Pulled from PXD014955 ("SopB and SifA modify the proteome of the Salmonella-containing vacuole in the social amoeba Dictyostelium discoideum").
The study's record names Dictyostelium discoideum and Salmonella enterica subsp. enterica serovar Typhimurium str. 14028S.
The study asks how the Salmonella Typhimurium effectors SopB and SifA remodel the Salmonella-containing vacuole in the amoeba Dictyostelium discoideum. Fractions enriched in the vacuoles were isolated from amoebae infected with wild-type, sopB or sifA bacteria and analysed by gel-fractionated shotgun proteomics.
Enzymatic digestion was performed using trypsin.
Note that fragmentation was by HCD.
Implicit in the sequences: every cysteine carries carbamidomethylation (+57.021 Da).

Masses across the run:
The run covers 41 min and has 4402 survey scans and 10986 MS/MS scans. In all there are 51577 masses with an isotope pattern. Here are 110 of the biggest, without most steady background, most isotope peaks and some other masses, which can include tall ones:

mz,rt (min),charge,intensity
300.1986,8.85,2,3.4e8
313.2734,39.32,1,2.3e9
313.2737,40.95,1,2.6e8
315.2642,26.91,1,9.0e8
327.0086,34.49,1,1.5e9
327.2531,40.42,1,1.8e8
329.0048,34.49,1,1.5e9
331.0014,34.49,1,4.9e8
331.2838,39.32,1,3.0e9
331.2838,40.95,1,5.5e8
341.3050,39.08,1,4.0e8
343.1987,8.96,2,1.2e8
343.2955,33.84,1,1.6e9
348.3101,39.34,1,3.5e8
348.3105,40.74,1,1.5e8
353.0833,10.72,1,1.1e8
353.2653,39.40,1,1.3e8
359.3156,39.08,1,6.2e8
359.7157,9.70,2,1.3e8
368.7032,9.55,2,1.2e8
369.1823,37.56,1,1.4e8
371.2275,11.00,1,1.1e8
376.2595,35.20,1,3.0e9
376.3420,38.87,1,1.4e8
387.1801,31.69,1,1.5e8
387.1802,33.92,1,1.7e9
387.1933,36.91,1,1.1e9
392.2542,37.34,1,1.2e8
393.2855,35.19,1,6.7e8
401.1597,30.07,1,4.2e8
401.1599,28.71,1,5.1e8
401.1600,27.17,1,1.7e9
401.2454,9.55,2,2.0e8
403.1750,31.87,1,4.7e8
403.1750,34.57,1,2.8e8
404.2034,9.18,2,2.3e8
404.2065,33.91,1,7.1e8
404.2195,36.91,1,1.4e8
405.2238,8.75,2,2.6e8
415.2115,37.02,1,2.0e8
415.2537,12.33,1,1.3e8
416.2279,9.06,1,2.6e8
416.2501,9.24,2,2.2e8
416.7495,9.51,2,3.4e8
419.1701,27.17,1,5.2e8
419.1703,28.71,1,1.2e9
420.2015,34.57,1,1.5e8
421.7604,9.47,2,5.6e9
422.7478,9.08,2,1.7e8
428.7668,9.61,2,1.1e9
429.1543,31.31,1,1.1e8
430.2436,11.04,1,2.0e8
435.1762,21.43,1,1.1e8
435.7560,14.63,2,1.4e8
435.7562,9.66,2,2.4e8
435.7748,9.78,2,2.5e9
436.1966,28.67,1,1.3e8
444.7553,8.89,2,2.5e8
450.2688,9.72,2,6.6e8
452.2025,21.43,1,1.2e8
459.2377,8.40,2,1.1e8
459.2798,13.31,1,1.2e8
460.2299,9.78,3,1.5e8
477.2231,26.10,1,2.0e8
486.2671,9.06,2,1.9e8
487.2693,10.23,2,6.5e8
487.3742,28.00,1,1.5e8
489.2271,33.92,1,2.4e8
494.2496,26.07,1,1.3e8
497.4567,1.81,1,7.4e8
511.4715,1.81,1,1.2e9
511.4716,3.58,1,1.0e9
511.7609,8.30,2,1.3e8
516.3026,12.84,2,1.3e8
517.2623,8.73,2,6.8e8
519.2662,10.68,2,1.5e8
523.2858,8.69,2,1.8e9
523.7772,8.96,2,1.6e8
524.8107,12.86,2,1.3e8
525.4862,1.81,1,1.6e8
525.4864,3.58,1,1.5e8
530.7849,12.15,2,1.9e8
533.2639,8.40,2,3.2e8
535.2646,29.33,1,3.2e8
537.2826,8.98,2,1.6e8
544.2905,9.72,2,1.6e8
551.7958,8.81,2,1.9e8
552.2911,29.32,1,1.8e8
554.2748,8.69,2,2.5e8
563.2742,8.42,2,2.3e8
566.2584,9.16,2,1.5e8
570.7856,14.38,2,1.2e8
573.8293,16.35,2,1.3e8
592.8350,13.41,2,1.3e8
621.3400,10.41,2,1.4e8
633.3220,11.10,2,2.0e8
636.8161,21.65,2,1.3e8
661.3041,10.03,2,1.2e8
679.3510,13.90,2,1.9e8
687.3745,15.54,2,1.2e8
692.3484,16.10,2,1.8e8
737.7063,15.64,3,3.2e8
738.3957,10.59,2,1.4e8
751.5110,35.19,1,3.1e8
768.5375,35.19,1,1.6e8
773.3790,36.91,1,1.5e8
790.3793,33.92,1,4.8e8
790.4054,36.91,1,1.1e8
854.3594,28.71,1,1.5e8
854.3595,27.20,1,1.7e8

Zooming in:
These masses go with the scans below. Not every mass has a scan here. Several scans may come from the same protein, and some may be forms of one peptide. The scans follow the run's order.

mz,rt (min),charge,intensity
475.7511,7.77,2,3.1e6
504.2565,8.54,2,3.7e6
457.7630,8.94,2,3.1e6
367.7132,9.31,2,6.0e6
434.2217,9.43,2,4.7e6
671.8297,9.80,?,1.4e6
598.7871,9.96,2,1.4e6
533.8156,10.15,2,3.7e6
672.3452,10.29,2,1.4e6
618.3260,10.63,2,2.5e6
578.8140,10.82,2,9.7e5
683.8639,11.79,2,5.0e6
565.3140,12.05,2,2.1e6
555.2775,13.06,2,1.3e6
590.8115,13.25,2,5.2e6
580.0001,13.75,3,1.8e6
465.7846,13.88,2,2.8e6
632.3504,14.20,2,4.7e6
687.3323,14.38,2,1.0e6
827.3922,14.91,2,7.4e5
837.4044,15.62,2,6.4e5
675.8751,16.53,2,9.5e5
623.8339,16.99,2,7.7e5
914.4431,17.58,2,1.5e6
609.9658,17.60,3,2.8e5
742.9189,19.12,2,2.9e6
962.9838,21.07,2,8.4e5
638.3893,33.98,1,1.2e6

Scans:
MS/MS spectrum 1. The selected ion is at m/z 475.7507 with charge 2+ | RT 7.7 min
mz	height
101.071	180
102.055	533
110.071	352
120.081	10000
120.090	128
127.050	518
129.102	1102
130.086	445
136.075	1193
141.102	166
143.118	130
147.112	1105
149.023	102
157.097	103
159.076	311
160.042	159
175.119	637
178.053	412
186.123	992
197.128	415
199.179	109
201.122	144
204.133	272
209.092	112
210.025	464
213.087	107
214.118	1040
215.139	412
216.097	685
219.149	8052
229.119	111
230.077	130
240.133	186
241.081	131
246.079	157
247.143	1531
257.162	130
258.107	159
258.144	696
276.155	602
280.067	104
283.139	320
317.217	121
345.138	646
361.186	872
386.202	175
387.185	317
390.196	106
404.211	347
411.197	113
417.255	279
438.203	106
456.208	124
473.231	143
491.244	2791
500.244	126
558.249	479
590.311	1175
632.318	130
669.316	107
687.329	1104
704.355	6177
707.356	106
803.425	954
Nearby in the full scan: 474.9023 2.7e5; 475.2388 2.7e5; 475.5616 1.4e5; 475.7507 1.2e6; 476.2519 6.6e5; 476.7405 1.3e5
Annotated peaks: 147.11 -> y(1)+ +K | 276.16 -> y(2)+ +E | 404.21 -> y(3)+ +Q | 491.24 -> y(4)+ +S | 590.31 -> y(5)+ +V | 704.36 -> y(6)+ +N | 803.43 -> y(7)+ +V | 247.14 -> b(2)+ +FV | 361.19 -> b(3)+ +N | 129.10 -> y(1)-H2O+ | 130.09 -> y(1)-NH3+ | 258.14 -> y(2)-H2O+ | 386.20 -> y(3)-H2O+ | 387.19 -> y(3)-NH3+ | 473.23 -> y(4)-H2O+ | 687.33 -> y(6)-NH3+ | 219.15 -> a(2)+ | 186.12 -> int. VN-CO | 214.12 -> int. VN | 216.10 -> int. SQ | 258.11 -> int. QE | 345.14 -> int. SQE | 101.07 -> imm Q | 102.06 -> imm E | 120.08 -> imm F
Best match: FVNVSQEK
Estimated probability: 99%
Protein: Aspartate--tRNA ligase, cytoplasmic 1 (aspS1, Q75JQ1)

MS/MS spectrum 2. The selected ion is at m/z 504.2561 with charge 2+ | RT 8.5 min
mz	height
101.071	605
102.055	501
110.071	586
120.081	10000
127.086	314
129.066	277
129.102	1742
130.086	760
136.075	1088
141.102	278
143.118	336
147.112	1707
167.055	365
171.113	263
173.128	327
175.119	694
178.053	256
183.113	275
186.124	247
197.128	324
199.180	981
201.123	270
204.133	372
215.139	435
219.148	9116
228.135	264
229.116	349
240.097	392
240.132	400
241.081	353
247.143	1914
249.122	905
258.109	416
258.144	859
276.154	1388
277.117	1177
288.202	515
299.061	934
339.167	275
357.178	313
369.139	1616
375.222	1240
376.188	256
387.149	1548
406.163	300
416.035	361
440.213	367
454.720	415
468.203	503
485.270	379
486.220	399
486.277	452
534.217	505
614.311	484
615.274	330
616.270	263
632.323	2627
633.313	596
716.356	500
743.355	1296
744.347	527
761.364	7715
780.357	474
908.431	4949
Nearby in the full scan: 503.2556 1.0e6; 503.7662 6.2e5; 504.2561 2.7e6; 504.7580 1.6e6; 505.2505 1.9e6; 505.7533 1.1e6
Annotated peaks: 147.11 -> y(1)+ +K | 276.15 -> y(2)+ +E | 375.22 -> y(3)+ +V | 632.32 -> y(5)+ +EQ | 761.36 -> y(6)+ +E | 908.43 -> y(7)+ +F | 454.72 -> y(7)++ | 247.14 -> b(2)+ +VF | 376.19 -> b(3)+ +E | 129.10 -> y(1)-H2O+ | 130.09 -> y(1)-NH3+ | 258.14 -> y(2)-H2O+ | 485.27 -> y(4)-H2O+ | 614.31 -> y(5)-H2O+ | 743.36 -> y(6)-H2O+ | 615.27 -> b(5)-H2O+ | 219.15 -> a(2)+ | 201.12 -> int. VE-CO | 228.14 -> int. QV | 229.12 -> int. VE | 240.10 -> int. EQ-H2O | 249.12 -> int. FE-CO | 258.11 -> int. EQ | 277.12 -> int. FE | 339.17 -> int. EQV-H2O | 357.18 -> int. EQV | 369.14 -> int. EEQ-H2O | 387.15 -> int. EEQ | 486.22 -> int. EEQV | 534.22 -> int. FEEQ | 101.07 -> imm Q | 102.06 -> imm E | 120.08 -> imm F
Best match: VFEEQVEK
Estimated probability: 99%
Protein: Peptidase M41, FtsH domain-containing protein (DDB_G0284249, Q54PX1)

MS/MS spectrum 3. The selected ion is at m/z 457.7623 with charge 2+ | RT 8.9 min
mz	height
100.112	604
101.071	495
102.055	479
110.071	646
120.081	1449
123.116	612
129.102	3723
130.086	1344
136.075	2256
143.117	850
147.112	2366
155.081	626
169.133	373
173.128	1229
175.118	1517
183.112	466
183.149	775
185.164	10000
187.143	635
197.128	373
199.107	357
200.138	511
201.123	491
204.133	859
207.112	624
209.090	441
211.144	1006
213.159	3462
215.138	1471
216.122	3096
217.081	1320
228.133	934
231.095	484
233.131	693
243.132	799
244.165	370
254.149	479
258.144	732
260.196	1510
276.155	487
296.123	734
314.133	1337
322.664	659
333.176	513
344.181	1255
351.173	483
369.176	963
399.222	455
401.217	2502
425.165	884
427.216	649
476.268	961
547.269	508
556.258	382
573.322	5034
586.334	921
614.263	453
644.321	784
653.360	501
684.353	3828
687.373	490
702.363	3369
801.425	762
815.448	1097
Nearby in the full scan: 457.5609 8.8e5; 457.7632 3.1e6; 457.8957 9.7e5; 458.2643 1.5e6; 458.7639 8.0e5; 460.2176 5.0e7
Annotated peaks: 147.11 -> y(1)+ +K | 260.20 -> y(2)+ +I | 476.27 -> y(4)+ +SE | 573.32 -> y(5)+ +P | 702.36 -> y(6)+ +E | 815.45 -> y(7)+ +I | 213.16 -> b(2)+ +VI | 129.10 -> y(1)-H2O+ | 130.09 -> y(1)-NH3+ | 684.35 -> y(6)-H2O+ | 399.22 -> y(7)-H2O++ | 185.16 -> a(2)+ | 215.14 -> int. IE-CO | 217.08 -> int. SE | 243.13 -> int. IE | 296.12 -> int. EPS-H2O | 314.13 -> int. EPS | 427.22 -> int. IEPS | 102.06 -> imm E
Best match: VIEPSEIK
Estimated probability: 99%
Protein: RasGTPase-activating protein (DDB_G0277675, Q86JJ7)

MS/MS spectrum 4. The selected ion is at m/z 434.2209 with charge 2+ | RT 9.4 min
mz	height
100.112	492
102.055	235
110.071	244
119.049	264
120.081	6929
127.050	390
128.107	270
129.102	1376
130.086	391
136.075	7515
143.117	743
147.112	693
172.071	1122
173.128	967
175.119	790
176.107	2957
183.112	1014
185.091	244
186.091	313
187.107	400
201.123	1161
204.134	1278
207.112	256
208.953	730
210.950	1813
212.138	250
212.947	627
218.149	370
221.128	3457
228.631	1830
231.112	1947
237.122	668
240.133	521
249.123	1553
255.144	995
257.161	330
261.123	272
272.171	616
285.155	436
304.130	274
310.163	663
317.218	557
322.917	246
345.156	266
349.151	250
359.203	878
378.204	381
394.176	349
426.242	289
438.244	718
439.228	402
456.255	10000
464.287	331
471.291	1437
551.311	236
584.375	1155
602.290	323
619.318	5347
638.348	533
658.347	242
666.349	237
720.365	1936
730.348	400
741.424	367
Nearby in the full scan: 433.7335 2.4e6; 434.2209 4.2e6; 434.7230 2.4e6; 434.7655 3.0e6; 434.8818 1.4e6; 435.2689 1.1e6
Annotated peaks: 175.12 -> y(1)+ +R | 272.17 -> y(2)+ +P | 359.20 -> y(3)+ +S | 456.26 -> y(4)+ +P | 228.63 -> y(4)++ | 619.32 -> y(5)+ +Y | 310.16 -> y(5)++ | 720.37 -> y(6)+ +T | 249.12 -> b(2)+ +FT | 255.14 -> y(2)-NH3+ | 438.24 -> y(4)-H2O+ | 439.23 -> y(4)-NH3+ | 602.29 -> y(5)-NH3+ | 231.11 -> b(2)-H2O+ | 394.18 -> b(3)-H2O+ | 221.13 -> a(2)+ | 185.09 -> int. PS | 261.12 -> int. YP | 120.08 -> imm F | 136.08 -> imm Y
Best match: FTYPSPR
Estimated probability: 99%
Protein: Aspartate--tRNA ligase, cytoplasmic 1 (aspS1, Q75JQ1)

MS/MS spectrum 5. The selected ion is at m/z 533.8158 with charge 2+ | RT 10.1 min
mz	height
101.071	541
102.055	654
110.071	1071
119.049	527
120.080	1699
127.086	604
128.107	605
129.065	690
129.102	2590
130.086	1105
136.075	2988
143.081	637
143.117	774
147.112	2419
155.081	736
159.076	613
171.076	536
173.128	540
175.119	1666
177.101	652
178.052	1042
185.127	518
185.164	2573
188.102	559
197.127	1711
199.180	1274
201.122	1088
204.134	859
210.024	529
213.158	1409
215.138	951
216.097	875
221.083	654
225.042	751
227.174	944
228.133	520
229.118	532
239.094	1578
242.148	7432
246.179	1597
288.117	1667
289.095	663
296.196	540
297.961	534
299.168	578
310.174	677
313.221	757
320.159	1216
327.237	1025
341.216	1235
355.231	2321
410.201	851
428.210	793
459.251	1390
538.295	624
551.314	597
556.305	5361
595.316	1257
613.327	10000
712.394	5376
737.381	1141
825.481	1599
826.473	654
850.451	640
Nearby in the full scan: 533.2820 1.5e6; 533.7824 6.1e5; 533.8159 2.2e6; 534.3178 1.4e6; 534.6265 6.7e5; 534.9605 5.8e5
Annotated peaks: 147.11 -> y(1)+ +K | 204.13 -> y(2)+ +G | 459.25 -> y(5)+ +PGT | 556.31 -> y(6)+ +P | 613.33 -> y(7)+ +G | 712.39 -> y(8)+ +V | 825.48 -> y(9)+ +L | 129.07 -> b(2)+ +GA | 242.15 -> b(3)+ +I | 355.23 -> b(4)+ +L | 129.10 -> y(1)-H2O+ | 130.09 -> y(1)-NH3+ | 538.30 -> y(6)-H2O+ | 595.32 -> y(7)-H2O+ | 101.07 -> a(2)+ | 327.24 -> a(4)+ | 127.09 -> int. GP-CO | 155.08 -> int. GP | 159.08 -> int. GT | 185.13 -> int. AI | 185.16 -> int. LV-CO | 199.18 -> int. IL-CO | 213.16 -> int. LV | 216.10 -> int. GTG | 227.17 -> int. IL | 410.20 -> int. PPGTG
Best match: GAILVGPPGTGK
Estimated probability: 99%
Protein: Peptidase M41, FtsH domain-containing protein (DDB_G0284249, Q54PX1)

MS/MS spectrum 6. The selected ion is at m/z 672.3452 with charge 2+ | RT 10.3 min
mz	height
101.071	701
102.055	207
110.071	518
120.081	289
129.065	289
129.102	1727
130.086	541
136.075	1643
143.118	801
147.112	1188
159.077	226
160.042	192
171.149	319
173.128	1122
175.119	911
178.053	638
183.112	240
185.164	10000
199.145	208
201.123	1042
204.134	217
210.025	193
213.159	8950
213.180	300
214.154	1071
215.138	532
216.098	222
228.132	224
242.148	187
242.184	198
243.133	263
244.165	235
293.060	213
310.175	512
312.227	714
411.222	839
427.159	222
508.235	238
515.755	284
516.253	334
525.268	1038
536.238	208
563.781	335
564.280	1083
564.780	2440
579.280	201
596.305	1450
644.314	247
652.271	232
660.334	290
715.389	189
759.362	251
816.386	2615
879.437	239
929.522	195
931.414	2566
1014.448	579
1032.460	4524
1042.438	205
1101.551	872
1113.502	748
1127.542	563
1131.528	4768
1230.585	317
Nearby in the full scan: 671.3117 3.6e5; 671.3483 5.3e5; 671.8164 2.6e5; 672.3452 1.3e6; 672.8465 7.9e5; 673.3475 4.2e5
Annotated peaks: 147.11 -> y(1)+ +K | 310.18 -> y(2)+ +Y | 411.22 -> y(3)+ +T | 525.27 -> y(4)+ +N | 596.31 -> y(5)+ +A | 759.36 -> y(6)+ +Y | 816.39 -> y(7)+ +G | 931.41 -> y(8)+ +D | 1032.46 -> y(9)+ +T | 1131.53 -> y(10)+ +V | 213.16 -> b(2)+ +IV | 312.23 -> b(3)+ +V | 129.10 -> y(1)-H2O+ | 130.09 -> y(1)-NH3+ | 508.24 -> y(4)-NH3+ | 579.28 -> y(5)-NH3+ | 1014.45 -> y(9)-H2O+ | 185.16 -> a(2)+ | 171.15 -> int. VV-CO | 173.13 -> int. VT-CO | 183.11 -> int. VT-H2O | 199.15 -> int. VV | 201.12 -> int. VT | 216.10 -> int. NT | 136.08 -> imm Y
Best match: IVVTDGYANTYK
Estimated probability: 99%
Protein: Peptidase M41, FtsH domain-containing protein (DDB_G0284249, Q54PX1)

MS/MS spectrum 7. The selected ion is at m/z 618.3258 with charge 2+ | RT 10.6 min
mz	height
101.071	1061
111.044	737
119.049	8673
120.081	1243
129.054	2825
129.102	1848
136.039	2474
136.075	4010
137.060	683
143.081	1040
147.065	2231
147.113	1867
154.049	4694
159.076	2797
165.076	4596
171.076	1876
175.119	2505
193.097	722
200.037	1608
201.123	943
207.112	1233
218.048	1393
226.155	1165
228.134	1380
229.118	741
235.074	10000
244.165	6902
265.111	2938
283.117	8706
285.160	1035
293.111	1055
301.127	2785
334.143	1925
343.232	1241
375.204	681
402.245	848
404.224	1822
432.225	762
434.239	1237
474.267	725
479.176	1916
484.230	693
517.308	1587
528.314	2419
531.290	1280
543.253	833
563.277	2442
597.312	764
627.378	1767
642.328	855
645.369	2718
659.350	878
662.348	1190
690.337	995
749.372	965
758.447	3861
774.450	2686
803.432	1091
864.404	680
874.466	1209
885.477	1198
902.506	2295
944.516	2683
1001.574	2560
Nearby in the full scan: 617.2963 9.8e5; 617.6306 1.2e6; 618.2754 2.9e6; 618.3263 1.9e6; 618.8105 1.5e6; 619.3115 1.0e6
Annotated peaks: 147.11 -> y(1)+ +K | 244.17 -> y(2)+ +P | 343.23 -> y(3)+ +V | 528.31 -> y(5)+ +GQ | 627.38 -> y(6)+ +V | 774.45 -> y(7)+ +F | 902.51 -> y(8)+ +Q | 1001.57 -> y(9)+ +V | 235.07 -> b(2)+ +SM[+15.9949] | 334.14 -> b(3)+ +V | 129.10 -> y(1)-H2O+ | 226.16 -> y(2)-H2O+ | 885.48 -> y(8)-NH3+ | 171.08 -> b(2)-CH4SO+ | 375.20 -> int. VQF | 432.23 -> int. QFVG | 474.27 -> int. VQFV | 101.07 -> imm Q | 120.08 -> imm F
Best match: SM[+15.9949]VQFVGQVPK
Estimated probability: 99%
Protein: Aspartate--tRNA ligase, cytoplasmic 1 (aspS1, Q75JQ1)

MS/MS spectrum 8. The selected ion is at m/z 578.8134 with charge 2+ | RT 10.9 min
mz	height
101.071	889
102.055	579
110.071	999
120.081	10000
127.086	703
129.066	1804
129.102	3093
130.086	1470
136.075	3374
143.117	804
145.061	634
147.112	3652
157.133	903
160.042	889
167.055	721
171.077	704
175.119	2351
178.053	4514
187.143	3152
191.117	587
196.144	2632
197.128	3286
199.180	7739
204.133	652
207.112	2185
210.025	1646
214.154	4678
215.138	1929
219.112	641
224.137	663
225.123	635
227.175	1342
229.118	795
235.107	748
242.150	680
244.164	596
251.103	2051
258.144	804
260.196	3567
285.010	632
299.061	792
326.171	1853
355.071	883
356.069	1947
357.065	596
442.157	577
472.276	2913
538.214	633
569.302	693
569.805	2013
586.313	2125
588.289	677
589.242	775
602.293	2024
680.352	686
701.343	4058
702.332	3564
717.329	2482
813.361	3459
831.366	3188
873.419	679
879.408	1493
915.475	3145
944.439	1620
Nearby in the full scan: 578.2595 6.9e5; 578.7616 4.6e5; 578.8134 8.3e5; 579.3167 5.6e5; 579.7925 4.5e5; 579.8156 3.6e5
Annotated peaks: 147.11 -> y(1)+ +K | 260.20 -> y(2)+ +L | 472.28 -> y(4)+ +PD | 586.31 -> y(5)+ +N | 701.34 -> y(6)+ +D | 915.48 -> y(8)+ +TI | 242.15 -> b(2)+ +QI | 129.10 -> y(1)-H2O+ | 130.09 -> y(1)-NH3+ | 224.14 -> b(2)-H2O+ | 225.12 -> b(2)-NH3+ | 326.17 -> b(3)-NH3+ | 101.07 -> a(1)+ | 214.15 -> a(2)+ | 569.81 -> precursor-H2O++ | 442.16 -> int. DNPD
Best match: QITIDNPDLK
Estimated probability: 99%
Protein: Peptidase M41, FtsH domain-containing protein (DDB_G0284249, Q54PX1)

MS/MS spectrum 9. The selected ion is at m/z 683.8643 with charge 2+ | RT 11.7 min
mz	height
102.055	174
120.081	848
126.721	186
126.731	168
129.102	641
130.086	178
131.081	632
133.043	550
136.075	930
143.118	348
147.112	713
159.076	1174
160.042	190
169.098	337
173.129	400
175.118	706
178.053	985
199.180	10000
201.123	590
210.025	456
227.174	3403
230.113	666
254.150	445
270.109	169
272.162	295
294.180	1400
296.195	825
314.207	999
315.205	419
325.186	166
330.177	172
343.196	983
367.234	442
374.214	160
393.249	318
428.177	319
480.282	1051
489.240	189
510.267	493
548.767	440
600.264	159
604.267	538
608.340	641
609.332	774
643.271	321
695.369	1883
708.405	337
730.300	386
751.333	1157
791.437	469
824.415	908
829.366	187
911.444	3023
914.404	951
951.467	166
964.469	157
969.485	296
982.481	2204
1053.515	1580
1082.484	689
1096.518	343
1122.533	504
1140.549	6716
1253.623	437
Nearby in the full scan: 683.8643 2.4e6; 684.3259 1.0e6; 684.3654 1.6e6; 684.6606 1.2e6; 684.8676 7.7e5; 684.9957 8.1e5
Annotated peaks: 147.11 -> y(1)+ +K | 294.18 -> y(2)+ +F | 393.25 -> y(3)+ +V | 480.28 -> y(4)+ +S | 608.34 -> y(6)+ +GA | 695.37 -> y(7)+ +S | 824.42 -> y(8)+ +E | 911.44 -> y(9)+ +S | 982.48 -> y(10)+ +A | 1053.52 -> y(11)+ +A | 1140.55 -> y(12)+ +S | 1253.62 -> y(13)+ +I | 227.17 -> b(2)+ +II | 314.21 -> b(3)+ +S | 129.10 -> y(1)-H2O+ | 130.09 -> y(1)-NH3+ | 964.47 -> y(10)-H2O+ | 1122.53 -> y(12)-H2O+ | 296.20 -> b(3)-H2O+ | 367.23 -> b(4)-H2O+ | 199.18 -> a(2)+ | 131.08 -> int. SA-CO | 159.08 -> int. SA | 230.11 -> int. SAA | 254.15 -> int. ISA-H2O | 272.16 -> int. ISA | 343.20 -> int. ISAA | 102.06 -> imm E | 120.08 -> imm F
Best match: IISAASESGASVFK
Estimated probability: 99%
Protein: Aspartate--tRNA ligase, cytoplasmic 1 (aspS1, Q75JQ1)
Likely also present: TVTHAVVTCPAYFNDAQR (3+), giving 175.12 -> y(1)+ | 201.12 -> b(2)+ | 374.21 -> y(3)+ | 489.24 -> y(4)+ | 510.27 -> b(5)+ | 609.33 -> b(6)+ | 708.41 -> b(7)+ | 969.49 -> b(9)+

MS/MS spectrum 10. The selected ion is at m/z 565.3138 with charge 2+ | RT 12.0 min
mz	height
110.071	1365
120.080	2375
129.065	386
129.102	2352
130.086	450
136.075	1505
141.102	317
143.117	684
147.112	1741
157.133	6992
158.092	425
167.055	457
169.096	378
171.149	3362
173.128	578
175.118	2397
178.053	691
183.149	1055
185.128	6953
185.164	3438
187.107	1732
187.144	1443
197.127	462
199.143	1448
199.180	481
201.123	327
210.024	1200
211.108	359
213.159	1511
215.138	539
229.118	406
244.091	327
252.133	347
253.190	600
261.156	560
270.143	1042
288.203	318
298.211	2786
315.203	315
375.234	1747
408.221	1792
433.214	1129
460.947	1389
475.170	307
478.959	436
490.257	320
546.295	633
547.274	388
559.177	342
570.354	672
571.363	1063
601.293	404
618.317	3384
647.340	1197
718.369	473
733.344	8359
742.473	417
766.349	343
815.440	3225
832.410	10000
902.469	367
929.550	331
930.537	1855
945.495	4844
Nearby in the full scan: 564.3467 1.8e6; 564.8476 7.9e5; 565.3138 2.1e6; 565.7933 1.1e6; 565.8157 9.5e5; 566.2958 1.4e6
Annotated peaks: 175.12 -> y(1)+ +R | 288.20 -> y(2)+ +L | 375.23 -> y(3)+ +S | 490.26 -> y(4)+ +D | 618.32 -> y(5)+ +Q | 733.34 -> y(6)+ +D | 832.41 -> y(7)+ +V | 945.50 -> y(8)+ +I | 185.13 -> b(2)+ +AL | 298.21 -> b(3)+ +I | 158.09 -> y(1)-NH3+ | 601.29 -> y(5)-NH3+ | 157.13 -> a(2)+ | 173.13 -> int. SL-CO | 185.16 -> int. IV-CO | 201.12 -> int. SL | 213.16 -> int. IV | 244.09 -> int. DQ
Best match: ALIVDQDSLR
Estimated probability: 99%
Protein: Protein transport protein sec1 (sec1, Q54QC8)

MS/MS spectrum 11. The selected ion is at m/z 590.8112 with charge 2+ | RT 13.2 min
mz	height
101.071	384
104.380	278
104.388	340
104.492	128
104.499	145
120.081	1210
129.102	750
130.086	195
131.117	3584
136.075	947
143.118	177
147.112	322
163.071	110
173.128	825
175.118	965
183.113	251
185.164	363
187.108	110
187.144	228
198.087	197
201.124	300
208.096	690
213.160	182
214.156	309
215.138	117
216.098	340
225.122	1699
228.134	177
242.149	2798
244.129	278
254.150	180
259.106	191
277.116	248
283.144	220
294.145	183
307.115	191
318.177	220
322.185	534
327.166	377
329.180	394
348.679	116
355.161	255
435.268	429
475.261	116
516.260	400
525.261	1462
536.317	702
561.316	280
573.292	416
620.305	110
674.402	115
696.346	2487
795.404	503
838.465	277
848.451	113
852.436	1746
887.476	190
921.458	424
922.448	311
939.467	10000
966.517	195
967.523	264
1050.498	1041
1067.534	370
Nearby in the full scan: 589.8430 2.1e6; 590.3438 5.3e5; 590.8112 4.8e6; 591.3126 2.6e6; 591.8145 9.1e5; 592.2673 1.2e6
Annotated peaks: 175.12 -> y(1)+ +R | 322.19 -> y(2)+ +F | 435.27 -> y(3)+ +L | 536.32 -> y(4)+ +T | 696.35 -> y(5)+ +C | 348.68 -> y(5)++ | 852.44 -> y(7)+ +GV | 939.47 -> y(8)+ +S | 1067.53 -> y(9)+ +Q | 242.15 -> b(2)+ +LQ | 329.18 -> b(3)+ +S | 921.46 -> y(8)-H2O+ | 922.45 -> y(8)-NH3+ | 1050.50 -> y(9)-NH3+ | 525.26 -> y(9)-H2O++ | 225.12 -> b(2)-NH3+ | 214.16 -> a(2)+ | 187.14 -> int. TL-CO | 198.09 -> int. QS-H2O | 215.14 -> int. TL | 216.10 -> int. QS | 244.13 -> int. SGV | 101.07 -> imm Q | 120.08 -> imm F
Best match: LQSGVCTLFR
Estimated probability: 99%
Protein: Aspartate--tRNA ligase, cytoplasmic 1 (aspS1, Q75JQ1)

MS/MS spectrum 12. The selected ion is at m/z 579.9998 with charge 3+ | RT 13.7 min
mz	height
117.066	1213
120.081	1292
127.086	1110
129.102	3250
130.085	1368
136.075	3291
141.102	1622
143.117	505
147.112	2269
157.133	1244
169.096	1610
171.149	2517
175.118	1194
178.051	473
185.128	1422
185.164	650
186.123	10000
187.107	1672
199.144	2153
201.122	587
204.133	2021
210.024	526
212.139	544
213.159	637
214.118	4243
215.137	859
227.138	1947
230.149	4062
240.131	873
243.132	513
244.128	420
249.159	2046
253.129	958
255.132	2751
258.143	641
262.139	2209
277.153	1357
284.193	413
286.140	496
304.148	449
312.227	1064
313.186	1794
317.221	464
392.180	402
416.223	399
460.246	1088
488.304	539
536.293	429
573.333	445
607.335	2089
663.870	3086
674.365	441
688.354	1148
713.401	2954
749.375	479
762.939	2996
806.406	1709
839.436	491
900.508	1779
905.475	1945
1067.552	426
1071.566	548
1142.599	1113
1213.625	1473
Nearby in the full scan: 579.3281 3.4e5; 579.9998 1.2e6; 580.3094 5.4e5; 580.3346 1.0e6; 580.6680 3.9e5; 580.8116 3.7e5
Annotated peaks: 147.11 -> y(1)+ +K | 262.14 -> y(2)+ +D | 488.30 -> y(4)+ +IL | 1071.57 -> y(9)+ | 536.29 -> y(9)++ | 1142.60 -> y(10)+ +A | 607.34 -> y(11)++ +A | 663.87 -> y(12)++ +L | 713.40 -> y(13)++ +V | 762.94 -> y(14)++ +V | 214.12 -> b(2)+ +NV | 313.19 -> b(3)+ +V | 129.10 -> y(1)-H2O+ | 130.09 -> y(1)-NH3+ | 244.13 -> y(2)-H2O+ | 186.12 -> a(2)+ | 284.19 -> int. VLA | 312.23 -> int. VVL
Best match: NVVVLAATNRPDILDK
Estimated probability: 99%
Protein: Peptidase M41, FtsH domain-containing protein (DDB_G0284249, Q54PX1)

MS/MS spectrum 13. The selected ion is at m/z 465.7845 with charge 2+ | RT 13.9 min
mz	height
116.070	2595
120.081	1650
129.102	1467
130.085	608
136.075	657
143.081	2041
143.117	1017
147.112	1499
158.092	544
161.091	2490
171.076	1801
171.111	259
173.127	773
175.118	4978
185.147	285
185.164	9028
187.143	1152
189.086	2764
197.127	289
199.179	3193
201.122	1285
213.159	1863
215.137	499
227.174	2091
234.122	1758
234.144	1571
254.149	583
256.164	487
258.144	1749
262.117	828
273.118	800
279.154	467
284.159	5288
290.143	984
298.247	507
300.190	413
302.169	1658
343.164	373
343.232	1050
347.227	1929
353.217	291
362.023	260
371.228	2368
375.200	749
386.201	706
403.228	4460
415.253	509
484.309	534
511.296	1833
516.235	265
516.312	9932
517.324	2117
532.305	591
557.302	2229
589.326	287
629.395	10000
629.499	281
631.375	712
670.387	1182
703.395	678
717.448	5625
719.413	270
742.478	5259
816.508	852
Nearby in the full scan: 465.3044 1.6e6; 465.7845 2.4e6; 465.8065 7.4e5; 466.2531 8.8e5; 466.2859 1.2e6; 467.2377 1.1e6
Annotated peaks: 175.12 -> y(1)+ +R | 290.14 -> y(2)+ +D | 403.23 -> y(3)+ +L | 516.31 -> y(4)+ +I | 629.40 -> y(5)+ +L | 742.48 -> y(6)+ +L | 189.09 -> b(2)+ +ST | 302.17 -> b(3)+ +L | 415.25 -> b(4)+ +L | 158.09 -> y(1)-NH3+ | 273.12 -> y(2)-NH3+ | 386.20 -> y(3)-NH3+ | 171.08 -> b(2)-H2O+ | 284.16 -> b(3)-H2O+ | 161.09 -> a(2)+ | 187.14 -> int. TL-CO | 197.13 -> int. TL-H2O | 199.18 -> int. LL-CO | 215.14 -> int. TL | 227.17 -> int. LL
Best match: STLLILDR
Estimated probability: 99%
Protein: Protein transport protein sec1 (sec1, Q54QC8)

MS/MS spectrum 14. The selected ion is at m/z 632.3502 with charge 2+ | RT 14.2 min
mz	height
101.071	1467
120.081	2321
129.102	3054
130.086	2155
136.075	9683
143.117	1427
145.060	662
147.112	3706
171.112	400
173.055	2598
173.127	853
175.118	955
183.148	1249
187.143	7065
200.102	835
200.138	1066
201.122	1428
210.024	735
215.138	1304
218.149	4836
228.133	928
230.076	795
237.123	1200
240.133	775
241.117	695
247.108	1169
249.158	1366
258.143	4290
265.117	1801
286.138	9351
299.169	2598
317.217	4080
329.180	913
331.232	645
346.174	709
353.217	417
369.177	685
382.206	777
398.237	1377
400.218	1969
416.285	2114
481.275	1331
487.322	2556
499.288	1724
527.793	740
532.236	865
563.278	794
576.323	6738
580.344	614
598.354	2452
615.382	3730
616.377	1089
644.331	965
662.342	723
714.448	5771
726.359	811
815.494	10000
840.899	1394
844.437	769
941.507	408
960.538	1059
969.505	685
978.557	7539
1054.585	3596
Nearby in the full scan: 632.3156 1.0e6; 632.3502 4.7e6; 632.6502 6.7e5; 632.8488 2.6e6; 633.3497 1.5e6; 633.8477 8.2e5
Annotated peaks: 147.11 -> y(1)+ +K | 218.15 -> y(2)+ +A | 317.22 -> y(3)+ +V | 416.29 -> y(4)+ +V | 487.32 -> y(5)+ +A | 615.38 -> y(6)+ +Q | 714.45 -> y(7)+ +V | 815.49 -> y(8)+ +T | 978.56 -> y(9)+ +Y | 173.06 -> b(2)+ +DG | 286.14 -> b(3)+ +L | 129.10 -> y(1)-H2O+ | 130.09 -> y(1)-NH3+ | 200.14 -> y(2)-H2O+ | 201.12 -> y(2)-NH3+ | 598.35 -> y(6)-NH3+ | 960.54 -> y(9)-H2O+ | 532.24 -> b(5)-H2O+ | 145.06 -> a(2)+ | 258.14 -> a(3)+ | 143.12 -> int. GL-CO | 171.11 -> int. GL | 200.10 -> int. QA | 228.13 -> int. VQ | 237.12 -> int. YT-CO | 247.11 -> int. YT-H2O | 265.12 -> int. YT | 299.17 -> int. VQA | 329.18 -> int. TVQ | 398.24 -> int. VQAV | 400.22 -> int. TVQA | 101.07 -> imm Q | 136.08 -> imm Y
Best match: DGLYTVQAVVAK
Estimated probability: 99%
Protein: Aspartate--tRNA ligase, cytoplasmic 1 (aspS1, Q75JQ1)

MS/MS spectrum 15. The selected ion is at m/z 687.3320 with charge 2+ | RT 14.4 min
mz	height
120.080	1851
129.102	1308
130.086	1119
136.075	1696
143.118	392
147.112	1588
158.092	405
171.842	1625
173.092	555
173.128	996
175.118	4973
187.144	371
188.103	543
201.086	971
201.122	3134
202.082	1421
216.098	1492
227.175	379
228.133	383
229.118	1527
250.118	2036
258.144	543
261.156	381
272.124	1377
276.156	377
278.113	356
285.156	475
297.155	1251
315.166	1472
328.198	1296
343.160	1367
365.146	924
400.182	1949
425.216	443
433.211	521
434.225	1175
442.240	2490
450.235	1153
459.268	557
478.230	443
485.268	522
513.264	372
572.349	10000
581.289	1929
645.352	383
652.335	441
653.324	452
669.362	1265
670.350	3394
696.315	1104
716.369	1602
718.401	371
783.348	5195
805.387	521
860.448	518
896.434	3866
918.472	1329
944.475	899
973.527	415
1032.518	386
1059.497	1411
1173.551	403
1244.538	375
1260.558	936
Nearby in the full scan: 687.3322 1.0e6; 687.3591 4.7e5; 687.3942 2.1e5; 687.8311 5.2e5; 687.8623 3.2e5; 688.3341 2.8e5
Annotated peaks: 147.11 -> y(1)+ +K | 276.16 -> y(2)+ +E | 434.23 -> y(4)+ +SA | 581.29 -> y(5)+ +F | 696.32 -> y(6)+ +D | 783.35 -> y(7)+ +S | 896.43 -> y(8)+ +L | 1059.50 -> y(9)+ +Y | 1173.55 -> y(10)+ +N | 1260.56 -> y(11)+ +S | 201.12 -> b(2)+ +LS | 315.17 -> b(3)+ +N | 478.23 -> b(4)+ +Y | 129.10 -> y(1)-H2O+ | 130.09 -> y(1)-NH3+ | 258.14 -> y(2)-H2O+ | 297.16 -> b(3)-H2O+ | 173.13 -> a(2)+ | 450.24 -> a(4)+ | 365.15 -> int. SNY | 120.08 -> imm F | 136.08 -> imm Y
Best match: LSNYLSDFSAEK
Estimated probability: 99%
Protein: Protein transport protein sec1 (sec1, Q54QC8)

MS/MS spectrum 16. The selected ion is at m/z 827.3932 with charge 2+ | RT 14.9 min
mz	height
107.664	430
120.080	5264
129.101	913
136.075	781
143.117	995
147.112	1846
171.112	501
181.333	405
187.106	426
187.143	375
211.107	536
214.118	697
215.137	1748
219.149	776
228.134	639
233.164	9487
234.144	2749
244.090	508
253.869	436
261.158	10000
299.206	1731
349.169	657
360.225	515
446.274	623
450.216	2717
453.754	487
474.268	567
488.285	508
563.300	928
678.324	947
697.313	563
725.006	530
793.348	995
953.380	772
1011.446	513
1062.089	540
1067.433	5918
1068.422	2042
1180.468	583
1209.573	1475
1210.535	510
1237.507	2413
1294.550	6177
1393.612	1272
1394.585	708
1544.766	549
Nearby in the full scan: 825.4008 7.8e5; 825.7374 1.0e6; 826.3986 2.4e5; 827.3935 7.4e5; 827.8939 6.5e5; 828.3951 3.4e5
Annotated peaks: 147.11 -> y(1)+ +K | 234.14 -> y(2)+ +S | 349.17 -> y(3)+ +D | 450.22 -> y(4)+ +T | 563.30 -> y(5)+ +I | 678.32 -> y(6)+ +D | 793.35 -> y(7)+ +D | 953.38 -> y(8)+ +C | 1067.43 -> y(9)+ +N | 1294.55 -> y(12)+ +GGI | 1393.61 -> y(13)+ +V | 697.31 -> y(13)++ | 261.16 -> b(2)+ +LF | 360.23 -> b(3)+ +V | 474.27 -> b(5)+ +GG | 129.10 -> y(1)-H2O+ | 233.16 -> a(2)+ | 446.27 -> a(5)+ | 143.12 -> int. GI-CO | 171.11 -> int. GI | 187.14 -> int. IT-CO | 214.12 -> int. VGG | 215.14 -> int. IT | 228.13 -> int. IN | 120.08 -> imm F
Best match: LFVGGINCDDITDSK
Estimated probability: 99%
Protein: BRCT domain-containing protein (DDB_G0283159, Q54RH5)

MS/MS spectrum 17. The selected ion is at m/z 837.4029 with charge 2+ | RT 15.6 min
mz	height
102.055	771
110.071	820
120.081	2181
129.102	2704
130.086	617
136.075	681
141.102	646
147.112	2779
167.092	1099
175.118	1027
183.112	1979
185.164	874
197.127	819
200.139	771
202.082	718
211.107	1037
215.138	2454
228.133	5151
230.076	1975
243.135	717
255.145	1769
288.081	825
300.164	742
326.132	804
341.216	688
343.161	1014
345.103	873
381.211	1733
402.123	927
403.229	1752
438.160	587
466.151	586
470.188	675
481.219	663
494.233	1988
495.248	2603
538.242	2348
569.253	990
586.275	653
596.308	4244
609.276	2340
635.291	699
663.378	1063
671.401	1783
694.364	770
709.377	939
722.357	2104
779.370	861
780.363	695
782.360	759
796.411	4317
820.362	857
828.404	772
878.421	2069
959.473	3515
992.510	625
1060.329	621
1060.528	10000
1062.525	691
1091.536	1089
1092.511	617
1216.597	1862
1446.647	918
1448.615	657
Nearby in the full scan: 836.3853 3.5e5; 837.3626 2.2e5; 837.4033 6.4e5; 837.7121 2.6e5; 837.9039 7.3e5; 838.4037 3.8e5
Annotated peaks: 147.11 -> y(1)+ +K | 381.21 -> y(3)+ +SF | 495.25 -> y(4)+ +N | 596.31 -> y(5)+ +T | 709.38 -> y(6)+ +I | 796.41 -> y(7)+ +S | 959.47 -> y(8)+ +Y | 1060.53 -> y(9)+ +T | 1216.60 -> y(11)+ +GV | 1446.65 -> y(13)+ +DD | 228.13 -> b(2)+ +LN | 343.16 -> b(3)+ +D | 129.10 -> y(1)-H2O+ | 130.09 -> y(1)-NH3+ | 211.11 -> b(2)-NH3+ | 326.13 -> b(3)-NH3+ | 200.14 -> a(2)+ | 828.40 -> precursor-H2O++ | 197.13 -> int. IT-H2O | 202.08 -> int. NS | 215.14 -> int. IT | 230.08 -> int. ND | 288.08 -> int. DDG | 345.10 -> int. NDD | 402.12 -> int. NDDG | 120.08 -> imm F | 136.08 -> imm Y
Best match: LNDDGVTYSITNSFK
Estimated probability: 99%
Protein: Peptidase M41, FtsH domain-containing protein (DDB_G0284249, Q54PX1)

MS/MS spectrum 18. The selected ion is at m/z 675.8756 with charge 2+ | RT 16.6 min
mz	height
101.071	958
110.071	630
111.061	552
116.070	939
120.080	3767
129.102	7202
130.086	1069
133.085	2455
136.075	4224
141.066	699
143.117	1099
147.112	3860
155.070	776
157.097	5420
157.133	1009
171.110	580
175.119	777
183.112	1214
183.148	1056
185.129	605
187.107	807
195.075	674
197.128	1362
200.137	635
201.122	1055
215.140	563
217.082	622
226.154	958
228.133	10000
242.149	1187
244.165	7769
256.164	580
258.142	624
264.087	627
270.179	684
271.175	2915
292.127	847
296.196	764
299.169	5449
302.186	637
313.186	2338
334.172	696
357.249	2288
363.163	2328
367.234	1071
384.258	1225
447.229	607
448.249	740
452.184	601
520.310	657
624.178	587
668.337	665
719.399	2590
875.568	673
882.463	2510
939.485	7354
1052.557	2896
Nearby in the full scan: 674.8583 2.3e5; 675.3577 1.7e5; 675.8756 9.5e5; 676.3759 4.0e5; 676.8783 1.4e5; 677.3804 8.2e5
Annotated peaks: 147.11 -> y(1)+ +K | 244.17 -> y(2)+ +P | 357.25 -> y(3)+ +L | 520.31 -> y(4)+ +Y | 719.40 -> y(6)+ +AQ | 882.46 -> y(7)+ +Y | 939.49 -> y(8)+ +G | 1052.56 -> y(9)+ +L | 157.10 -> b(2)+ +GV | 228.13 -> b(3)+ +A | 299.17 -> b(4)+ +A | 130.09 -> y(1)-NH3+ | 226.15 -> y(2)-H2O+ | 129.10 -> a(2)+ | 200.14 -> a(3)+ | 271.18 -> a(4)+ | 143.12 -> int. VA-CO | 157.13 -> int. AL-CO | 171.11 -> int. VA | 185.13 -> int. AL | 242.15 -> int. VAA | 256.16 -> int. AAL | 292.13 -> int. QY | 313.19 -> int. AALG | 334.17 -> int. LGY | 363.16 -> int. YAQ | 101.07 -> imm Q | 136.08 -> imm Y
Best match: GVAALGYAQYLPK
Estimated probability: 99%
Protein: Peptidase M41, FtsH domain-containing protein (DDB_G0284249, Q54PX1)

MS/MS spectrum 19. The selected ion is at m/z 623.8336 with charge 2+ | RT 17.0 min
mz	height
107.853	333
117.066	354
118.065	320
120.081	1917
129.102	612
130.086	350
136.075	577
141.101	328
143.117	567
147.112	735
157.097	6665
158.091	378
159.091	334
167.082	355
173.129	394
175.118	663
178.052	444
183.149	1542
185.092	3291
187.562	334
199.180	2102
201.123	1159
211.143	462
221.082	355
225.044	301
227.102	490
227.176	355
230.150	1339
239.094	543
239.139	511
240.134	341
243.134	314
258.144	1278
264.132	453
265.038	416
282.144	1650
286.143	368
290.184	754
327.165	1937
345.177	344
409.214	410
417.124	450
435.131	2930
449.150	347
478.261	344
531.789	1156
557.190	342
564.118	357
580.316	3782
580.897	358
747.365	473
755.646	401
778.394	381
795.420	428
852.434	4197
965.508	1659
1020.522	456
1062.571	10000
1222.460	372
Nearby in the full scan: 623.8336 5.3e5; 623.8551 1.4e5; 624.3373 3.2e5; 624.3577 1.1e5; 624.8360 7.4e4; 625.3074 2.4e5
Annotated peaks: 175.12 -> y(1)+ +R | 409.21 -> y(3)+ +FS | 795.42 -> y(6)+ +CLL | 852.43 -> y(7)+ +G | 965.51 -> y(8)+ +I | 1062.57 -> y(9)+ +P | 531.79 -> y(9)++ | 580.32 -> y(10)++ +P | 185.09 -> b(2)+ +SP | 282.14 -> b(3)+ +P | 158.09 -> y(1)-NH3+ | 778.39 -> y(6)-NH3+ | 167.08 -> b(2)-H2O+ | 264.13 -> b(3)-H2O+ | 157.10 -> a(2)+ | 183.15 -> int. PI-CO | 199.18 -> int. LL-CO | 211.14 -> int. PI | 227.18 -> int. LL | 120.08 -> imm F
Best match: SPPIGCLLFSR
Estimated probability: 98%
Protein: RasGTPase-activating protein (DDB_G0277675, Q86JJ7)

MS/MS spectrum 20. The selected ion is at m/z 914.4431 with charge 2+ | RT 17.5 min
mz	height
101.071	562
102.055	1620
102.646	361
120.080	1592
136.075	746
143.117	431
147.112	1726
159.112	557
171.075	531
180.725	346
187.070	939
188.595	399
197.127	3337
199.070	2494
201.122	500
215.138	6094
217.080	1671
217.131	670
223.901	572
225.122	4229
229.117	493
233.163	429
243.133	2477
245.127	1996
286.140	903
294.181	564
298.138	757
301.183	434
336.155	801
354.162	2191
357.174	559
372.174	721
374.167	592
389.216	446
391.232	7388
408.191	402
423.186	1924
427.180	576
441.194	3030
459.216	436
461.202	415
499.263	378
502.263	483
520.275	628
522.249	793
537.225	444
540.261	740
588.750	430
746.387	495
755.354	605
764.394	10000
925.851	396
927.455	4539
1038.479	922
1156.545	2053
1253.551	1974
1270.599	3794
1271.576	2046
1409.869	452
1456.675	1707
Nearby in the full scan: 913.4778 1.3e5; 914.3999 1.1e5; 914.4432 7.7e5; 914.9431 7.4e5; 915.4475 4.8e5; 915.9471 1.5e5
Annotated peaks: 147.11 -> y(1)+ +K | 294.18 -> y(2)+ +F | 391.23 -> y(3)+ +P | 520.28 -> y(4)+ +E | 764.39 -> y(6)+ +PF | 927.46 -> y(7)+ +Y | 1156.55 -> y(9)+ +TQ | 1270.60 -> y(10)+ +N | 243.13 -> b(2)+ +EI | 372.17 -> b(3)+ +E | 502.26 -> y(4)-H2O+ | 746.39 -> y(6)-H2O+ | 1038.48 -> y(8)-NH3+ | 225.12 -> b(2)-H2O+ | 354.16 -> b(3)-H2O+ | 441.19 -> b(4)-H2O+ | 540.26 -> b(5)-H2O+ | 755.35 -> b(7)-H2O+ | 102.06 -> a(1)+ | 215.14 -> a(2)+ | 199.07 -> int. ES-H2O | 217.08 -> int. ES | 217.13 -> int. PF-CO | 245.13 -> int. PF | 374.17 -> int. PFE | 408.19 -> int. YPF | 101.07 -> imm Q | 120.08 -> imm F | 136.08 -> imm Y
Best match: EIESVNTQYPFEPFK
Estimated probability: 99%
Protein: Aspartate--tRNA ligase, cytoplasmic 1 (aspS1, Q75JQ1)

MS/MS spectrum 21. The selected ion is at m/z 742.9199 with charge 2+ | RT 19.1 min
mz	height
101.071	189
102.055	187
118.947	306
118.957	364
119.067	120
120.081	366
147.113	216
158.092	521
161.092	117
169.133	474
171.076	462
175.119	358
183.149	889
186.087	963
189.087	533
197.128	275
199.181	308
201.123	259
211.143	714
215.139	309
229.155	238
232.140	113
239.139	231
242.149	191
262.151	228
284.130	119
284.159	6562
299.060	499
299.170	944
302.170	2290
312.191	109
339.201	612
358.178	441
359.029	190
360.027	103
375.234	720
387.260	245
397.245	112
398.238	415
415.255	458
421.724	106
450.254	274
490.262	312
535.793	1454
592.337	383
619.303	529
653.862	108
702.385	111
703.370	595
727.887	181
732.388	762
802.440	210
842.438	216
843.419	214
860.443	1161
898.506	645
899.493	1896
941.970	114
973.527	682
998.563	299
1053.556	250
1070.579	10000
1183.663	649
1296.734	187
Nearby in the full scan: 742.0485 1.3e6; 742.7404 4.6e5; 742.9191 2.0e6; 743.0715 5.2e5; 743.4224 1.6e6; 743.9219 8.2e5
Annotated peaks: 175.12 -> y(1)+ +R | 262.15 -> y(2)+ +S | 375.23 -> y(3)+ +L | 490.26 -> y(4)+ +D | 619.30 -> y(5)+ +E | 732.39 -> y(6)+ +I | 860.44 -> y(7)+ +Q | 973.53 -> y(8)+ +L | 1070.58 -> y(9)+ +P | 535.79 -> y(9)++ | 1183.66 -> y(10)+ +L | 592.34 -> y(10)++ | 1296.73 -> y(11)+ +L | 189.09 -> b(2)+ +ST | 302.17 -> b(3)+ +L | 415.26 -> b(4)+ +L | 158.09 -> y(1)-NH3+ | 842.44 -> y(7)-H2O+ | 843.42 -> y(7)-NH3+ | 421.72 -> y(7)-H2O++ | 1053.56 -> y(9)-NH3+ | 171.08 -> b(2)-H2O+ | 284.16 -> b(3)-H2O+ | 397.25 -> b(4)-H2O+ | 161.09 -> a(2)+ | 387.26 -> a(4)+ | 183.15 -> int. LP-CO | 197.13 -> int. TL-H2O | 201.12 -> int. LS | 211.14 -> int. LP | 215.14 -> int. TL | 242.15 -> int. LQ | 339.20 -> int. PLQ | 101.07 -> imm Q | 102.06 -> imm E
Best match: STLLPLQIEDLSR
Estimated probability: 99%
Protein: Aspartate--tRNA ligase, cytoplasmic 1 (aspS1, Q75JQ1)

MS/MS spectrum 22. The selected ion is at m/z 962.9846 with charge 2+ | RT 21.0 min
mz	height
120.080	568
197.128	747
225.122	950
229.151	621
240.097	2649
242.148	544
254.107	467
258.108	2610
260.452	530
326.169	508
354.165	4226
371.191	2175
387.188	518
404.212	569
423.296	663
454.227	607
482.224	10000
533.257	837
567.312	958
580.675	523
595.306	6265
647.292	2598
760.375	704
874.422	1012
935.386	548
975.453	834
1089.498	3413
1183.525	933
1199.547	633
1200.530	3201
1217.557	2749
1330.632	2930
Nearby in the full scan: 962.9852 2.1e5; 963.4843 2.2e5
Annotated peaks: 404.21 -> y(3)+ +QEK | 533.26 -> y(4)+ +E | 647.29 -> y(5)+ +N | 760.38 -> y(6)+ +L | 874.42 -> y(7)+ +N | 975.45 -> y(8)+ +T | 1089.50 -> y(9)+ +N | 1217.56 -> y(10)+ +Q | 1330.63 -> y(11)+ +L | 225.12 -> b(2)+ +[-17.0265]-QL | 354.17 -> b(3)+ +E | 482.22 -> b(4)+ +Q | 595.31 -> b(5)+ +L | 387.19 -> y(3)-NH3+ | 1199.55 -> y(10)-H2O+ | 1200.53 -> y(10)-NH3+ | 197.13 -> a(2)+ | 326.17 -> a(3)+ | 454.23 -> a(4)+ | 567.31 -> a(5)+ | 240.10 -> int. EQ-H2O | 242.15 -> int. QL | 258.11 -> int. EQ | 371.19 -> int. LEQ
Best match: [-17.0265]-QLEQLLQNTNLNEQEK
Estimated probability: 99%
Protein: Aspartate--tRNA ligase, cytoplasmic 1 (aspS1, Q75JQ1)

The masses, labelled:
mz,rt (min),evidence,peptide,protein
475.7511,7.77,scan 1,FVNVSQEK,aspS1
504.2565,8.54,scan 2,VFEEQVEK,"Peptidase M41, FtsH domain-containing protein (Q54PX1)"
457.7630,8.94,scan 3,VIEPSEIK,RasGTPase-activating protein (Q86JJ7)
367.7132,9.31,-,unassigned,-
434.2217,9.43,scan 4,FTYPSPR,aspS1
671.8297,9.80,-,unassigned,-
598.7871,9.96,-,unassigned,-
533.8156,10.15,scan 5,GAILVGPPGTGK,"Peptidase M41, FtsH domain-containing protein (Q54PX1)"
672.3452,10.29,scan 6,IVVTDGYANTYK,"Peptidase M41, FtsH domain-containing protein (Q54PX1)"
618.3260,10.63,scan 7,SM[+15.9949]VQFVGQVPK,aspS1
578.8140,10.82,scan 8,QITIDNPDLK,"Peptidase M41, FtsH domain-containing protein (Q54PX1)"
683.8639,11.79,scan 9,IISAASESGASVFK,aspS1
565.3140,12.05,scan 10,ALIVDQDSLR,sec1
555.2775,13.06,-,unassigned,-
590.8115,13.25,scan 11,LQSGVCTLFR,aspS1
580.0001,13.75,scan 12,NVVVLAATNRPDILDK,"Peptidase M41, FtsH domain-containing protein (Q54PX1)"
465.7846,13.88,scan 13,STLLILDR,sec1
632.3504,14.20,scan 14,DGLYTVQAVVAK,aspS1
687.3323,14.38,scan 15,LSNYLSDFSAEK,sec1
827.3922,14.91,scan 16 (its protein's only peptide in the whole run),LFVGGINCDDITDSK,BRCT domain-containing protein (Q54RH5) (rests on one peptide)
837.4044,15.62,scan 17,LNDDGVTYSITNSFK,"Peptidase M41, FtsH domain-containing protein (Q54PX1)"
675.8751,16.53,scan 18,GVAALGYAQYLPK,"Peptidase M41, FtsH domain-containing protein (Q54PX1)"
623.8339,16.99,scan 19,SPPIGCLLFSR,RasGTPase-activating protein (Q86JJ7)
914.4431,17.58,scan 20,EIESVNTQYPFEPFK,aspS1
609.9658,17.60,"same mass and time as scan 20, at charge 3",EIESVNTQYPFEPFK,aspS1
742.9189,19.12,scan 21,STLLPLQIEDLSR,aspS1
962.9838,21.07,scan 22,[-17.0265]-QLEQLLQNTNLNEQEK,aspS1
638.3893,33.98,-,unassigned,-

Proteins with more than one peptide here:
- Scans 1, 4, 7, 9, 11, 14, 20, 21 and 22: 9 peptides of Aspartate--tRNA ligase, cytoplasmic 1 (aspS1, Q75JQ1). These scans cover residues 124-135, 142-152, 190-202, 216-231, 244-251, 271-280, 296-309 and 397-418 of its 576 residues.
- Scans 2, 5, 6, 8, 12, 17 and 18: 7 peptides of Peptidase M41, FtsH domain-containing protein (DDB_G0284249, Q54PX1). These scans cover residues 190-216, 222-229, 337-348, 441-456, 467-476 and 592-604 of its 764 residues.
- Scans 3 and 19: 2 peptides of RasGTPase-activating protein (DDB_G0277675, Q86JJ7). These scans cover residues 59-66 and 505-515 of its 703 residues.
- Scans 10, 13 and 15: 3 peptides of Protein transport protein sec1 (sec1, Q54QC8). These scans cover residues 31-40, 226-233 and 390-401 of its 598 residues.